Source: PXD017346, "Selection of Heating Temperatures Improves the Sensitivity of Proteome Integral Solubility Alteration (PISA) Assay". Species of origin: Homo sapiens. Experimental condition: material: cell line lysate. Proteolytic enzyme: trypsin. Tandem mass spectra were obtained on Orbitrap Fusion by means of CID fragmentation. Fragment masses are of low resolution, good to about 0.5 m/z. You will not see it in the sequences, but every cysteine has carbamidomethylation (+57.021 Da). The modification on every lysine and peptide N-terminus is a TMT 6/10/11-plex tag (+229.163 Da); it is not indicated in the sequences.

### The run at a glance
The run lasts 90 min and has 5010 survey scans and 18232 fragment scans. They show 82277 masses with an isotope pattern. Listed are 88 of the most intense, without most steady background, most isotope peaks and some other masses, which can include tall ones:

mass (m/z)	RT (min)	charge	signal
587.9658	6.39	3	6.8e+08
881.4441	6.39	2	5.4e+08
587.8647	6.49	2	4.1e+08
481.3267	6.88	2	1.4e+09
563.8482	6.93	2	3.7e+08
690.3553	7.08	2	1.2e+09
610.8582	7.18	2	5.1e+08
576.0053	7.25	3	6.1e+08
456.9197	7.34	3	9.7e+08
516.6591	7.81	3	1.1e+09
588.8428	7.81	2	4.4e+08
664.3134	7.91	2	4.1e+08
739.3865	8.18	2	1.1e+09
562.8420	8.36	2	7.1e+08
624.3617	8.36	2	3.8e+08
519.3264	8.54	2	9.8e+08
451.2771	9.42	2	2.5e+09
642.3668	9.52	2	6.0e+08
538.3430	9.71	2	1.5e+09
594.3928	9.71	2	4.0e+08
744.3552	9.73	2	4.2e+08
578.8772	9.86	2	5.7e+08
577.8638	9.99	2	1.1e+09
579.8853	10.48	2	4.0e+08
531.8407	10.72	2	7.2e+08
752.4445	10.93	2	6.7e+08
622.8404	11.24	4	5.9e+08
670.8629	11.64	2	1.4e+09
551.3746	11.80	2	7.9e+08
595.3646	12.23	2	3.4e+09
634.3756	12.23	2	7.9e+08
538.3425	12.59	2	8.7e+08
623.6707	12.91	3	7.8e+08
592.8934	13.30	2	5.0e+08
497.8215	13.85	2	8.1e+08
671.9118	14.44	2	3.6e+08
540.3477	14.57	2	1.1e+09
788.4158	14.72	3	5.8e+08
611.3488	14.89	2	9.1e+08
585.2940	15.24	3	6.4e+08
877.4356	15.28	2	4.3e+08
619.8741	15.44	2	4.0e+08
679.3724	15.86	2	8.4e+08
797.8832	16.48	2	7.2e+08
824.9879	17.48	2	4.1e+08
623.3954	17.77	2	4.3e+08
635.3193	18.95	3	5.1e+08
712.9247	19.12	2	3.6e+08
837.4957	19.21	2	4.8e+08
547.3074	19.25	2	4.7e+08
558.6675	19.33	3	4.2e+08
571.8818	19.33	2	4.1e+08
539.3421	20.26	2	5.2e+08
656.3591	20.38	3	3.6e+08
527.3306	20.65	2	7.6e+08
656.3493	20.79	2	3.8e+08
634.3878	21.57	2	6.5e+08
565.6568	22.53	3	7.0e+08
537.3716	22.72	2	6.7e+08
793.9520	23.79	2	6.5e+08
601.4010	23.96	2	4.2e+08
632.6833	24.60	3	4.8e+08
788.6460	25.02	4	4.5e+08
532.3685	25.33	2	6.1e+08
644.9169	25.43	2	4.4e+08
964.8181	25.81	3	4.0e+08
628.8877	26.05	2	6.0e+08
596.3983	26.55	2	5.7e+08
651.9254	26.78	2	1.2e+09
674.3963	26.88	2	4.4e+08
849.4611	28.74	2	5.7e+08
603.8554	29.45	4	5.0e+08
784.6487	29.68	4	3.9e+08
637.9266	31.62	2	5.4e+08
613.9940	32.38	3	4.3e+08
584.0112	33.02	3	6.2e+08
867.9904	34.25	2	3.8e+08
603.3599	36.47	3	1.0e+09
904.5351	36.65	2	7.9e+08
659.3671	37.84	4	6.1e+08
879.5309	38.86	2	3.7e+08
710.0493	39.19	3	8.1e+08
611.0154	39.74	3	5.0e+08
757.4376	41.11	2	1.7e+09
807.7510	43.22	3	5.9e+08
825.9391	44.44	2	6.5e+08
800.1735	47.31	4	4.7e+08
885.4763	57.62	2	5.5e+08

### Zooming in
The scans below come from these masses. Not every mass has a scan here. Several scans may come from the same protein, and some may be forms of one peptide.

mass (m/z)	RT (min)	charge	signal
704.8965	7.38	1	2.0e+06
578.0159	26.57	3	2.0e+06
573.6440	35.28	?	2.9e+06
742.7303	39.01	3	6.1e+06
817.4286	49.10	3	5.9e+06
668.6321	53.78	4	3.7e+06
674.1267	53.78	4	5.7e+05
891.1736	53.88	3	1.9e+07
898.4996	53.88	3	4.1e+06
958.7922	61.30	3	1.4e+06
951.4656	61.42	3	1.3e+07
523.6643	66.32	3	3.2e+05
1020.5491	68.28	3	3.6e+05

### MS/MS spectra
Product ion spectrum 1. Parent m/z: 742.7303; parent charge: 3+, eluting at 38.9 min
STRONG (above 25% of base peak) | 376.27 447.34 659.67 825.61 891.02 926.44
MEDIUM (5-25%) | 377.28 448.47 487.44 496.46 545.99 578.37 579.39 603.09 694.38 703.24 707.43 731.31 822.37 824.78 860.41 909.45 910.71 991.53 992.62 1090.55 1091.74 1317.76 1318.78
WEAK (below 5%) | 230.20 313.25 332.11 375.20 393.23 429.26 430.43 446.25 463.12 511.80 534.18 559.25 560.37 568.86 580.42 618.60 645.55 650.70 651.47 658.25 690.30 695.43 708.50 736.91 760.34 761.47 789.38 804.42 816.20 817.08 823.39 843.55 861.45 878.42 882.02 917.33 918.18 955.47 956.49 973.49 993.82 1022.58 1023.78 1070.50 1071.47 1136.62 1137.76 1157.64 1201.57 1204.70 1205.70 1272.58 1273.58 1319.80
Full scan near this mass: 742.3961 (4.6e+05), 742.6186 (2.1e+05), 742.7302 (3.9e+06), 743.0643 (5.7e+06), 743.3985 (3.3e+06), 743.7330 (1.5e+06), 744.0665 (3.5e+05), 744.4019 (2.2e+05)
Identified fragments: 376.27 -> y1 +K, 447.34 -> y2 +A, 578.37 -> y3 +M, 707.43 -> y4 +E, 822.37 -> y5 +D, 909.45 -> y6 +S, 1022.58 -> y7 +I, 1136.62 -> y8 +N, 568.86 -> y8++, 618.60 -> y9++ +V, 694.38 -> b4, 878.42 -> b6 +PS, 991.53 -> b7 +I, 1090.55 -> b8 +V, 545.99 -> b8++, 1204.70 -> b9 +N, 603.09 -> b9++, 1317.76 -> b10 +I, 659.67 -> b10++, 703.24 -> b11++ +S, 926.44 -> b15++, 429.26 -> y2-H2O, 690.30 -> y4-NH3, 860.41 -> b6-H2O, 824.78 -> y13++ or b13++, 377.28 -> y1 isotope, 448.47 -> y2 isotope, 695.43 -> b4 isotope, 708.50 -> y4 isotope, 823.39 -> y5 isotope, 861.45 -> b6-H2O isotope, 992.62 -> b7 isotope, 1091.74 -> b8 isotope, 1137.76 -> y8 isotope, 1205.70 -> b9 isotope, 1318.78 -> b10 isotope
Match: YSVDPSIVNISDEMAK (very high, 99%)
From: Isoform 6 of Sodium bicarbonate cotransporter 3 (SLC4A7, Q9Y6M7-6) (or a close relative)

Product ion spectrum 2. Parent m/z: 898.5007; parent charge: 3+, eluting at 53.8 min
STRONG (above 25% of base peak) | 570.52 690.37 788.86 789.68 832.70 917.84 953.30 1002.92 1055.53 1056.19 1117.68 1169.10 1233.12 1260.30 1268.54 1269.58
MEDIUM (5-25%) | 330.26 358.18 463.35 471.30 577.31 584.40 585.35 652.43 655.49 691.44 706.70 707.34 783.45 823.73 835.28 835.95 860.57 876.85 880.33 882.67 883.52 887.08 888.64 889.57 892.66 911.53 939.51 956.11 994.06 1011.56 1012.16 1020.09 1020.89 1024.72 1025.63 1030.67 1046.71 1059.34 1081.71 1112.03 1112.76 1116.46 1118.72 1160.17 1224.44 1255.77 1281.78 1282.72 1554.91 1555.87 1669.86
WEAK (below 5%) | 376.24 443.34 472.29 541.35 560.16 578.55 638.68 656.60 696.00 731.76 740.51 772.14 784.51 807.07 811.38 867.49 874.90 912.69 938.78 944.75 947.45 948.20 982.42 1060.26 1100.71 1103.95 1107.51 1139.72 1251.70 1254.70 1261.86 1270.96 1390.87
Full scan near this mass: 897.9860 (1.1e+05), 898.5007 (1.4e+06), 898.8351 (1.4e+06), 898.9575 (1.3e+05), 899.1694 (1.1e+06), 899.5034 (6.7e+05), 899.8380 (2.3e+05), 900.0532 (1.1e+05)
Identified fragments: 376.24 -> y1 +K, 463.35 -> y2 +S, 577.31 -> y3 +N, 690.37 -> y4 +L, 789.68 -> y5 +V, 860.57 -> y6 +A, 1030.67 -> y8 +IG, 1117.68 -> y9 +S, 807.07 -> y14++, 1669.86 -> y15 +G, 835.28 -> y15++, 956.11 -> y17++ +QL, 1020.09 -> y18++ +Q, 1055.53 -> y19++ +A, 1112.03 -> y20++ +L, 1169.10 -> y21++ +L, 358.18 -> b1 +Q, 471.30 -> b2 +L, 584.40 -> b3 +L, 655.49 -> b4 +A, 783.45 -> b5 +Q, 911.53 -> b6 +Q, 1024.72 -> b7 +L, 1081.71 -> b8 +G, 788.86 -> b13++, 832.70 -> b14++ +S, 917.84 -> b16++ +IG, 953.30 -> b17++ +A, 1002.92 -> b18++ +V, 1059.34 -> b19++ +L, 1116.46 -> b20++ +N, 1100.71 -> y9-NH3, 330.26 -> a1, 443.34 -> a2, 472.29 -> b2 isotope, 585.35 -> b3 isotope, 656.60 -> b4 isotope, 691.44 -> y4 isotope, 784.51 -> b5 isotope, 912.69 -> b6 isotope, 1025.63 -> b7 isotope, 1118.72 -> y9 isotope
Match: QLLAQQLGAESADSIGAVLNSK + a sodium ion in place of a proton (+21.982 Da) (site open) (high, 90%)
From: N(6)-adenosine-methyltransferase non-catalytic subunit METTL14 (METTL14, Q9HCE5)

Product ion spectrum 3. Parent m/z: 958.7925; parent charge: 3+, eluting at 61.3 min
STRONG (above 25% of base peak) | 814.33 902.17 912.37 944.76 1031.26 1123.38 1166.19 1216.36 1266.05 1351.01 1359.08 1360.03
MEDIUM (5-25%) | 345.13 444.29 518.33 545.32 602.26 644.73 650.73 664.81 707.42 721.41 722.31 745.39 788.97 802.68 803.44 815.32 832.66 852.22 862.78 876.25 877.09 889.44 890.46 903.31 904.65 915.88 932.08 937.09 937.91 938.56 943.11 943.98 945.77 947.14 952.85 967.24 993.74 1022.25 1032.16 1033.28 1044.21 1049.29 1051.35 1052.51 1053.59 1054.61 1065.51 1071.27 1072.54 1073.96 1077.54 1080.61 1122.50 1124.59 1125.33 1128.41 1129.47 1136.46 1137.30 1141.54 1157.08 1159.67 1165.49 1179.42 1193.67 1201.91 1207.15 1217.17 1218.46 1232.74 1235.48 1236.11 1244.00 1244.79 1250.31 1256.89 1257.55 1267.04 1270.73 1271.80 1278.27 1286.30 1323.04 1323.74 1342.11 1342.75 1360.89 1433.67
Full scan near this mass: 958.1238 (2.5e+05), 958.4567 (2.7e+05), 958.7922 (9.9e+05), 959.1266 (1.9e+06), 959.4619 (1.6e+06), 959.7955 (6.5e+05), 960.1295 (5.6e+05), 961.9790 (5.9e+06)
Identified fragments: -
Match: no peptide assigned

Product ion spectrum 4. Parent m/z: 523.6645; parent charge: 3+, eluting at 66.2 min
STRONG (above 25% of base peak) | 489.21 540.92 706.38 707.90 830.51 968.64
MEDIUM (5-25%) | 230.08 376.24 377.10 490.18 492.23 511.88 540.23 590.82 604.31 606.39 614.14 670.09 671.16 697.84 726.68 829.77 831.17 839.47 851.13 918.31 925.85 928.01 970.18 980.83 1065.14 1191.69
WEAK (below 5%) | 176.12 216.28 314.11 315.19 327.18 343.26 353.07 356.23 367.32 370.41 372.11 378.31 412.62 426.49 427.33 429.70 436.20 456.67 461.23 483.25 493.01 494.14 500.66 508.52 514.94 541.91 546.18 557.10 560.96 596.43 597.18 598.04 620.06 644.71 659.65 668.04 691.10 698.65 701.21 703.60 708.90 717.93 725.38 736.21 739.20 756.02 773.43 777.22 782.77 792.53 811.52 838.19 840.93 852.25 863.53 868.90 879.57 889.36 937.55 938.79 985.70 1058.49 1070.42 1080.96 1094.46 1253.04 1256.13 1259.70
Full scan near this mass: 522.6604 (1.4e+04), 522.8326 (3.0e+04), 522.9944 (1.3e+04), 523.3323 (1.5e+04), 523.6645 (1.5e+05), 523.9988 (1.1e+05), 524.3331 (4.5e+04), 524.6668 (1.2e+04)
Identified fragments: 376.24 -> y1 +K, 489.21 -> y2 +I, 511.88 -> y7++, 540.23 -> y8++ +G, 614.14 -> y9++ +F, 343.26 -> b1 +I, 604.31 -> b4 +FGG, 830.51 -> b6 +LI, 540.92 -> b8++ +LD[Cation:Na], 490.18 -> y2 isotope
Match: IFGGLILDIK + a sodium ion in place of a proton (+21.982 Da) (site open) (low, 45%) / LFGGLILDIK with a sodium ion in place of a proton (+21.982 Da) (unlocalised) (low, 45%)
From: Isoform 6 of Sodium bicarbonate cotransporter 3 (SLC4A7, Q9Y6M7-6) (or a close relative)

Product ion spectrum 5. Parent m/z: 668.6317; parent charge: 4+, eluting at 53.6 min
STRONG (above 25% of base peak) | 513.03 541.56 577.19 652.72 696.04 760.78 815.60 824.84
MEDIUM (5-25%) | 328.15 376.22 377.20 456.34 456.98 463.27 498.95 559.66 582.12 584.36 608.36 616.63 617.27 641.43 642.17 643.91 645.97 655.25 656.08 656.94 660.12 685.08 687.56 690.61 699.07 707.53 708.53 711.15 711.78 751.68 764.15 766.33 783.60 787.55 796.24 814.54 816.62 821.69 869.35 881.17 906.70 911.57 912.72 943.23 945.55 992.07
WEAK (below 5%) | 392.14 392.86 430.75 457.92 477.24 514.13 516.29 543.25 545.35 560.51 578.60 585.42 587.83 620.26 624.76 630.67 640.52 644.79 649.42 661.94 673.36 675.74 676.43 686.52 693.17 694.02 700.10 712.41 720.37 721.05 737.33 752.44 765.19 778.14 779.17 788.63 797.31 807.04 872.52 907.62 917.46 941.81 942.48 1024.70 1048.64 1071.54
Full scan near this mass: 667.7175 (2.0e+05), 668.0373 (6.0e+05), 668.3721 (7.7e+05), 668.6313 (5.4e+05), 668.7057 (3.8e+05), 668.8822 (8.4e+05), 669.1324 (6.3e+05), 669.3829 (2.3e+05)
Relative to scan 2, this peptide measures about 21.98 Da lighter. The peaks in common include that scan's b3, b4, b6, b7, y1, y2 and y3. Moved by the same mass, divided by the ion's charge: that scan's y14++ to 796.24.
Identified fragments: 376.22 -> y1 +K, 463.27 -> y2 +S, 577.19 -> y3 +N, 917.46 -> y7, 652.72 -> y11++, 696.04 -> y12++ +S, 760.78 -> y13++ +E, 796.24 -> y14++ +A, 824.84 -> y15++ +G, 881.17 -> y16++ +L, 584.36 -> b3 +QLL, 655.25 -> b4 +A, 328.15 -> b4++, 911.57 -> b6 +QQ, 456.34 -> b6++, 1024.70 -> b7 +L, 513.03 -> b7++, 541.56 -> b8++ +G, 641.43 -> b10++ +AE, 685.08 -> b11++ +S, 815.60 -> y15-H2O++, 377.20 -> y1 isotope, 585.42 -> b3 isotope, 912.72 -> b6 isotope
Match: QLLAQQLGAESADSIGAVLNSK (very high, 99%)
From: N(6)-adenosine-methyltransferase non-catalytic subunit METTL14 (METTL14, Q9HCE5)

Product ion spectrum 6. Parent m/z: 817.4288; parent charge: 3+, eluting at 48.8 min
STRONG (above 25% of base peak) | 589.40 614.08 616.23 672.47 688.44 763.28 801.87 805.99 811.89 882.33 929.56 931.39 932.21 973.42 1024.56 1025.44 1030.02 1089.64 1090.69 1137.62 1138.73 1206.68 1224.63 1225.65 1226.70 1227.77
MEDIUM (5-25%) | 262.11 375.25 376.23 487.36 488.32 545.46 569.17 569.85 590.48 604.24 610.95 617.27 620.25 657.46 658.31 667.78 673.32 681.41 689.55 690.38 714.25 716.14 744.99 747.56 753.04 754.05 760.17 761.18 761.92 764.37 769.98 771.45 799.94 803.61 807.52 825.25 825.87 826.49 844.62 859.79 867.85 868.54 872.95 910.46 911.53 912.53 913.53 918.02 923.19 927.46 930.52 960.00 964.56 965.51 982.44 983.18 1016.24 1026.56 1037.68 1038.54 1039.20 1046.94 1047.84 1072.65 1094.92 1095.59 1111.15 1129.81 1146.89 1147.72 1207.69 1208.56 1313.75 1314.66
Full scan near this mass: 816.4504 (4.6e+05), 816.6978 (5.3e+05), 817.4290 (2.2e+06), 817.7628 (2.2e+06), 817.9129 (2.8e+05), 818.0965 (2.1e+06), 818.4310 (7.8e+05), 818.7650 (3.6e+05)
Identified fragments: 262.11 -> y2 +SR, 375.25 -> y3 +I, 488.32 -> y4 +L, 589.40 -> y5 +T, 688.44 -> y6 +V, 929.56 -> y8 +QL, 1089.64 -> y9 +C, 545.46 -> y9++, 1226.70 -> y10 +H, 614.08 -> y10++, 1313.75 -> y11 +S, 657.46 -> y11++, 714.25 -> y12++ +L, 844.62 -> y14++ +FN, 918.02 -> y15++ +F, 1046.94 -> y17++ +EE, 487.36 -> b2 +QE, 763.28 -> b4 +EF, 910.46 -> b5 +F, 1024.56 -> b6 +N, 1137.62 -> b7 +L, 1224.63 -> b8 +S, 681.41 -> b9++ +H, 825.87 -> b11++ +CQ, 882.33 -> b12++ +L, 931.39 -> b13++ +V, 1072.65 -> y9-NH3, 1206.68 -> b8-H2O, 672.47 -> b9-H2O++, 872.95 -> b12-H2O++, 982.44 -> y16++ or b14++, 590.48 -> y5 isotope, 689.55 -> y6 isotope, 764.37 -> b4 isotope, 911.53 -> b5 isotope, 930.52 -> y8 isotope, 1025.44 -> b6 isotope, 1090.69 -> y9 isotope, 1207.69 -> b8-H2O isotope, 1225.65 -> b8 isotope, 1227.77 -> y10 isotope, 1314.66 -> y11 isotope
Match: QEEFFNLSHCQLVTLISR (very high, 99%)
From: Kelch-like ECH-associated protein 1 (KEAP1, Q14145)

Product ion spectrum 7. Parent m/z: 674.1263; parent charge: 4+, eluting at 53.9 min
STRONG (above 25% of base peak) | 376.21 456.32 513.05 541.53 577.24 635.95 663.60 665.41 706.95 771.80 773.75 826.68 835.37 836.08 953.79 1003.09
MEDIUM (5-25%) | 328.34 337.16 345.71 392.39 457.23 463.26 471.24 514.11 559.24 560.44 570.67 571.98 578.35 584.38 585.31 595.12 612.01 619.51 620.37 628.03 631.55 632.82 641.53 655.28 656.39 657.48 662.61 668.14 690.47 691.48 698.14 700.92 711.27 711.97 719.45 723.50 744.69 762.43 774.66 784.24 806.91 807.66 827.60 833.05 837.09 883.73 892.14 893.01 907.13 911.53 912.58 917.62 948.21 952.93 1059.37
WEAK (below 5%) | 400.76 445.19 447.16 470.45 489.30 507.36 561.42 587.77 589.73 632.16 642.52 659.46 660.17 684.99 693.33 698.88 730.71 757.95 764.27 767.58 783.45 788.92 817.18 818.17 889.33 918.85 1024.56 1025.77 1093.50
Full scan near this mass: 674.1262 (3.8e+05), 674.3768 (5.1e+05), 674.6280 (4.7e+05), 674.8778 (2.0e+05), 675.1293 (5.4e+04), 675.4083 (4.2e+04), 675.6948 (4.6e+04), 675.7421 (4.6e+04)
The same neutral mass as scan 2, at another charge and at about the same time. A modification may sit on another residue here, which would move the fragments between the two sites. Shared peaks include that scan's b7, b17++, y1, y2, y3, y4, y14++ and y15++.
Identified fragments: 376.21 -> y1 +K, 463.26 -> y2 +S, 577.24 -> y3 +N, 690.47 -> y4 +L, 628.03 -> y10++, 663.60 -> y11++ +A, 706.95 -> y12++ +S, 771.80 -> y13++ +E, 806.91 -> y14++ +A, 835.37 -> y15++ +G, 892.14 -> y16++ +L, 471.24 -> b2 +QL, 584.38 -> b3 +L, 328.34 -> b4++ +A, 783.45 -> b5 +Q, 392.39 -> b5++, 911.53 -> b6 +Q, 1024.56 -> b7 +L, 952.93 -> b17++, 762.43 -> y13-H2O++, 655.28 -> b4 or y11-NH3++, 917.62 -> b16++ or y7, 578.35 -> y3 isotope, 585.31 -> b3 isotope, 691.48 -> y4 isotope, 912.58 -> b6 isotope
Match: QLLAQQLGAESADSIGAVLNSK with a sodium ion in place of a proton (+21.982 Da) (unlocalised) (high, 90%)
From: N(6)-adenosine-methyltransferase non-catalytic subunit METTL14 (METTL14, Q9HCE5)

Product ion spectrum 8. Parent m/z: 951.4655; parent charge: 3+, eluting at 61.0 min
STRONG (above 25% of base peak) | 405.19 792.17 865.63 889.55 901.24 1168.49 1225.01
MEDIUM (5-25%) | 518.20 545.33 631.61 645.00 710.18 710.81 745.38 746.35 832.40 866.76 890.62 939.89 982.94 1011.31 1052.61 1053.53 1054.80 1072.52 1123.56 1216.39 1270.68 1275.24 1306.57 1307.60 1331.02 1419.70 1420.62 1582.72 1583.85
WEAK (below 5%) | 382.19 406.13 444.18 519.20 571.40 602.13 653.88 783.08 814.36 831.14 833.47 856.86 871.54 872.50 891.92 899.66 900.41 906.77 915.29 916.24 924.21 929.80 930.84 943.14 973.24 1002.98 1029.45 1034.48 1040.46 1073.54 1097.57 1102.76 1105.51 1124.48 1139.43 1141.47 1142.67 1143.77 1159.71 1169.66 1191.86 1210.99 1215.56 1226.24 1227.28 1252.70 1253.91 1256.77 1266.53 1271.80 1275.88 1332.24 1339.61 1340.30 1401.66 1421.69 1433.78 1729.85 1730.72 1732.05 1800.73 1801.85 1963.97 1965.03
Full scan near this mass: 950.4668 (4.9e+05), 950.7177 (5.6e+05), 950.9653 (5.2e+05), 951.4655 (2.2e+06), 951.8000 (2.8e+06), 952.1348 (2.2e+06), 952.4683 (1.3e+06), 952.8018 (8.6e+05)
Identified fragments: 405.19 -> y3 +TER, 518.20 -> y4 +L, 745.38 -> y6 +NL, 832.40 -> y7 +S, 889.55 -> y8 +G, 1052.61 -> y9 +Y, 1123.56 -> y10 +A, 1270.68 -> y11 +F, 1433.78 -> y12 +Y, 444.18 -> b2 +DV, 545.33 -> b3 +T, 814.36 -> b6 +GPD, 1072.52 -> b8 +EE, 1306.57 -> b10 +SF, 1419.70 -> b11 +L, 710.81 -> b11++, 1582.72 -> b12 +Y, 792.17 -> b12++, 1729.85 -> b13 +F, 865.63 -> b13++, 1800.73 -> b14 +A, 901.24 -> b14++, 1963.97 -> b15 +Y, 982.94 -> b15++, 1054.80 -> b17++ +GS, 1168.49 -> b19++ +NL, 1225.01 -> b20++ +L, 1275.24 -> b21++ +T, 1339.61 -> b22++ +E, 871.54 -> y8-H2O, 1034.48 -> y9-H2O, 1105.51 -> y10-H2O, 1141.47 -> b9-H2O, 1401.66 -> b11-H2O, 891.92 -> b14-H2O++, 1215.56 -> b20-H2O++, 406.13 -> y3 isotope, 519.20 -> y4 isotope, 746.35 -> y6 isotope, 833.47 -> y7 isotope, 890.62 -> y8 isotope, 1053.53 -> y9 isotope, 1073.54 -> b8 isotope, 1124.48 -> y10 isotope, 1271.80 -> y11 isotope, 1307.60 -> b10 isotope, 1420.62 -> b11 isotope, 1583.85 -> b12 isotope, 1965.03 -> b15 isotope
Match: DVTGPDEESFLYFAYGSNLLTER (very high, 99%)
From: Gamma-glutamylcyclotransferase (GGCT, O75223)

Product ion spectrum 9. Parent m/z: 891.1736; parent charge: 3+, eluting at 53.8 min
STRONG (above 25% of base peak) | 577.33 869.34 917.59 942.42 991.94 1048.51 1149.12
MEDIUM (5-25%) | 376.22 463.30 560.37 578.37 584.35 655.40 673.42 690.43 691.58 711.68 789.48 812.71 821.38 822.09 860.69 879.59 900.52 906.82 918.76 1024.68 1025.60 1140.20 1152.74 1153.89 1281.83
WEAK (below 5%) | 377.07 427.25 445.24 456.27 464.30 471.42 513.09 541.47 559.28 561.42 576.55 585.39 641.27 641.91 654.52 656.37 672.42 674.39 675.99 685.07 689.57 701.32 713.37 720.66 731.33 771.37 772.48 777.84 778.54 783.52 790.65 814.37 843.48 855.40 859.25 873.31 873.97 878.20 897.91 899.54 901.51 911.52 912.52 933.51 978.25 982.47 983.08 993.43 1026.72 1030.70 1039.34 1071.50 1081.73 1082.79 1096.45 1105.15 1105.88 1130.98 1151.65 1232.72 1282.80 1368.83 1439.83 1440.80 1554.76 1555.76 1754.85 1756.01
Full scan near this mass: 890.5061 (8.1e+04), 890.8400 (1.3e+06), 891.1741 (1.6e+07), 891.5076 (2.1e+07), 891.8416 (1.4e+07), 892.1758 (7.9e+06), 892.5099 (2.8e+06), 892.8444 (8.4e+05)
Same neutral mass as scan 5, at another charge and at about the same time. Recurring here: that scan's b4, b6, b7, b11++, y1, y2, y3 and y7.
Identified fragments: 376.22 -> y1 +K, 463.30 -> y2 +S, 577.33 -> y3 +N, 690.43 -> y4 +L, 789.48 -> y5 +V, 860.69 -> y6 +A, 917.59 -> y7 +G, 1030.70 -> y8 +I, 1232.72 -> y10 +DS, 471.42 -> b2 +QL, 584.35 -> b3 +L, 655.40 -> b4 +A, 783.52 -> b5 +Q, 911.52 -> b6 +Q, 1024.68 -> b7 +L, 1081.73 -> b8 +G, 1152.74 -> b9 +A, 1281.83 -> b10 +E, 1368.83 -> b11 +S, 685.07 -> b11++, 1439.83 -> b12 +A, 720.66 -> b12++, 777.84 -> b13++ +D, 821.38 -> b14++ +S, 878.20 -> b15++ +I, 906.82 -> b16++ +G, 942.42 -> b17++ +A, 991.94 -> b18++ +V, 1048.51 -> b19++ +L, 1105.15 -> b20++ +N, 560.37 -> y3-NH3, 672.42 -> y4-H2O, 673.42 -> y4-NH3, 772.48 -> y5-NH3, 900.52 -> y7-NH3, 711.68 -> b12-H2O++, 812.71 -> b14-H2O++, 869.34 -> b15-H2O++, 377.07 -> y1 isotope, 464.30 -> y2 isotope, 561.42 -> y3-NH3 isotope, 578.37 -> y3 isotope, 585.39 -> b3 isotope, 656.37 -> b4 isotope, 674.39 -> y4-NH3 isotope, 691.58 -> y4 isotope, 790.65 -> y5 isotope, 901.51 -> y7-NH3 isotope, 912.52 -> b6 isotope, 918.76 -> y7 isotope, 1025.60 -> b7 isotope, 1082.79 -> b8 isotope, 1153.89 -> b9 isotope, 1282.80 -> b10 isotope, 1440.80 -> b12 isotope
Match: QLLAQQLGAESADSIGAVLNSK (very high, 99%)
From: N(6)-adenosine-methyltransferase non-catalytic subunit METTL14 (METTL14, Q9HCE5)

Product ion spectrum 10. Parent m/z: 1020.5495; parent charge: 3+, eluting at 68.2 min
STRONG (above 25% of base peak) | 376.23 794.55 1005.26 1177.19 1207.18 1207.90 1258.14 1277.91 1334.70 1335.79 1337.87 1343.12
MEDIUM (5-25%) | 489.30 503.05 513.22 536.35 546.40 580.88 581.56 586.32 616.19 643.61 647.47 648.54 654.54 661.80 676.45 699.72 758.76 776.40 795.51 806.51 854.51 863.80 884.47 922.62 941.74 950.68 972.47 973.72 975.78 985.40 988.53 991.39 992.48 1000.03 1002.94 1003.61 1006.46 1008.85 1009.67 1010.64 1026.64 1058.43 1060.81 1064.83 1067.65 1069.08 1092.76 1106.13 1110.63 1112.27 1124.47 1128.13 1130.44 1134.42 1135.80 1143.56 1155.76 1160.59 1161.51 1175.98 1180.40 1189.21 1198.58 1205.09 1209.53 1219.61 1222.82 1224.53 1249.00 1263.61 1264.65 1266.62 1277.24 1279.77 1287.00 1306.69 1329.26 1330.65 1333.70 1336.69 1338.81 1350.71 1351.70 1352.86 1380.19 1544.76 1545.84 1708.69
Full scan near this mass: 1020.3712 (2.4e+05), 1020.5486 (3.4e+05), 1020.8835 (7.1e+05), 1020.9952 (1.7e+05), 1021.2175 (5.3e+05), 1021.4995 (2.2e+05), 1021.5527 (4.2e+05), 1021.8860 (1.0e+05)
Identified fragments: 376.23 -> y1 +K, 489.30 -> y2 +L, 546.40 -> y3 +G, 647.47 -> y4 +T, 794.55 -> y5 +F, 922.62 -> y6 +Q, 1110.63 -> y8 +TS, 1330.65 -> y22++, 513.22 -> b3 +GII, 676.45 -> b4 +Y, 1263.61 -> b10, 1334.70 -> b11 +A, 1544.76 -> b13 +PI, 975.78 -> b16++ +YEL, 1207.18 -> b20++, 1343.12 -> b23++ +TGL, 776.40 -> y5-H2O, 988.53 -> b8-H2O, 1060.81 -> b18-H2O++, 1277.24 -> b22-H2O++, 1333.70 -> b23-H2O++, 1306.69 -> a11, 806.51 -> a6 or y12-NH3++, 854.51 -> b14++ or y13-H2O++, 648.54 -> y4 isotope, 795.51 -> y5 isotope, 1264.65 -> b10 isotope, 1335.79 -> b11 isotope, 1545.84 -> b13 isotope
Match: GIIYGTDGQEAPIYELTSQFTGLK (very high, 99%)
From: Caspase-8 (CASP8, Q14790)

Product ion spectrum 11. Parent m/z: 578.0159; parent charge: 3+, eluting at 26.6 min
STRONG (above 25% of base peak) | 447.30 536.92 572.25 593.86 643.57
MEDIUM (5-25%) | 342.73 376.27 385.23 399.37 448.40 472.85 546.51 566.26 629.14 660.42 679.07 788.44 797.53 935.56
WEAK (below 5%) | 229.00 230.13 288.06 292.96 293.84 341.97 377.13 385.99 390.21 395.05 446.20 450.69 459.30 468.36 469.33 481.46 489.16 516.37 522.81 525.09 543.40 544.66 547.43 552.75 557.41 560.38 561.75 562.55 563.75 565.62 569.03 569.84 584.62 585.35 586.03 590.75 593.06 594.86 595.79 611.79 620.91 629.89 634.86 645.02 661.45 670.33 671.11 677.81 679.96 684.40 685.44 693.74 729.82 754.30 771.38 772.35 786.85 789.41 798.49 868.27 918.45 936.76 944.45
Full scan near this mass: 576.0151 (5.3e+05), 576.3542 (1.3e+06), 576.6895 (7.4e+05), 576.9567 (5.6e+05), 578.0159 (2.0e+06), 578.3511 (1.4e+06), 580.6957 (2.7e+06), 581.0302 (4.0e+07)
Identified fragments: 376.27 -> y1 +K, 447.30 -> y2 +A, 546.51 -> y3 +V, 660.42 -> y4 +N, 788.44 -> y5 +Q, 935.56 -> y6 +F, 468.36 -> y6++, 585.35 -> b3 +FAH, 684.40 -> b4 +V, 342.73 -> b4++, 797.53 -> b5 +I, 399.37 -> b5++, 472.85 -> b6++ +F, 536.92 -> b7++ +Q, 593.86 -> b8++ +N, 643.57 -> b9++ +V, 679.07 -> b10++ +A, 557.41 -> a3, 572.25 -> prec-H2O+++, 377.13 -> y1 isotope, 448.40 -> y2 isotope, 547.43 -> y3 isotope, 661.45 -> y4 isotope, 685.44 -> b4 isotope, 789.41 -> y5 isotope, 798.49 -> b5 isotope
Match: FAHVIFQNVAK (very high, 99%)
From: Tax1-binding protein 1 (TAX1BP1, Q86VP1)

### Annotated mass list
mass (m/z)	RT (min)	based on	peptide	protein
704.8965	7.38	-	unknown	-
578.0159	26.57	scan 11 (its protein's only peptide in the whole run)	FAHVIFQNVAK	TAX1BP1 (rests on one peptide)
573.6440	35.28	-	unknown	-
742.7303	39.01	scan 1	YSVDPSIVNISDEMAK	SLC4A7 (or a close relative)
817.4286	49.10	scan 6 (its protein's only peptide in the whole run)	QEEFFNLSHCQLVTLISR	KEAP1 (rests on one peptide)
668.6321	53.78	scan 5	QLLAQQLGAESADSIGAVLNSK	METTL14
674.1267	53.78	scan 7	QLLAQQLGAESADSIGAVLNSK + a sodium ion in place of a proton (+21.982 Da) (site open)	METTL14
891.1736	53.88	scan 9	QLLAQQLGAESADSIGAVLNSK	METTL14
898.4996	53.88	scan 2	QLLAQQLGAESADSIGAVLNSK with a sodium ion in place of a proton (+21.982 Da) (unlocalised)	METTL14
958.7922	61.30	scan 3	unknown	-
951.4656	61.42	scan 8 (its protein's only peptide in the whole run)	DVTGPDEESFLYFAYGSNLLTER	GGCT (rests on one peptide)
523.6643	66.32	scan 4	IFGGLILDIK with a sodium ion in place of a proton (+21.982 Da) (unlocalised) (I or L uncertain)	SLC4A7 (or a close relative)
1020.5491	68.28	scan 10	GIIYGTDGQEAPIYELTSQFTGLK	CASP8

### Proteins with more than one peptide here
- Scans 1 and 4: 2 peptides of Isoform 6 of Sodium bicarbonate cotransporter 3 (SLC4A7, Q9Y6M7-6). These scans cover residues 462-471 and 1068-1083 of its 1131 residues. Each could also come from a close relative.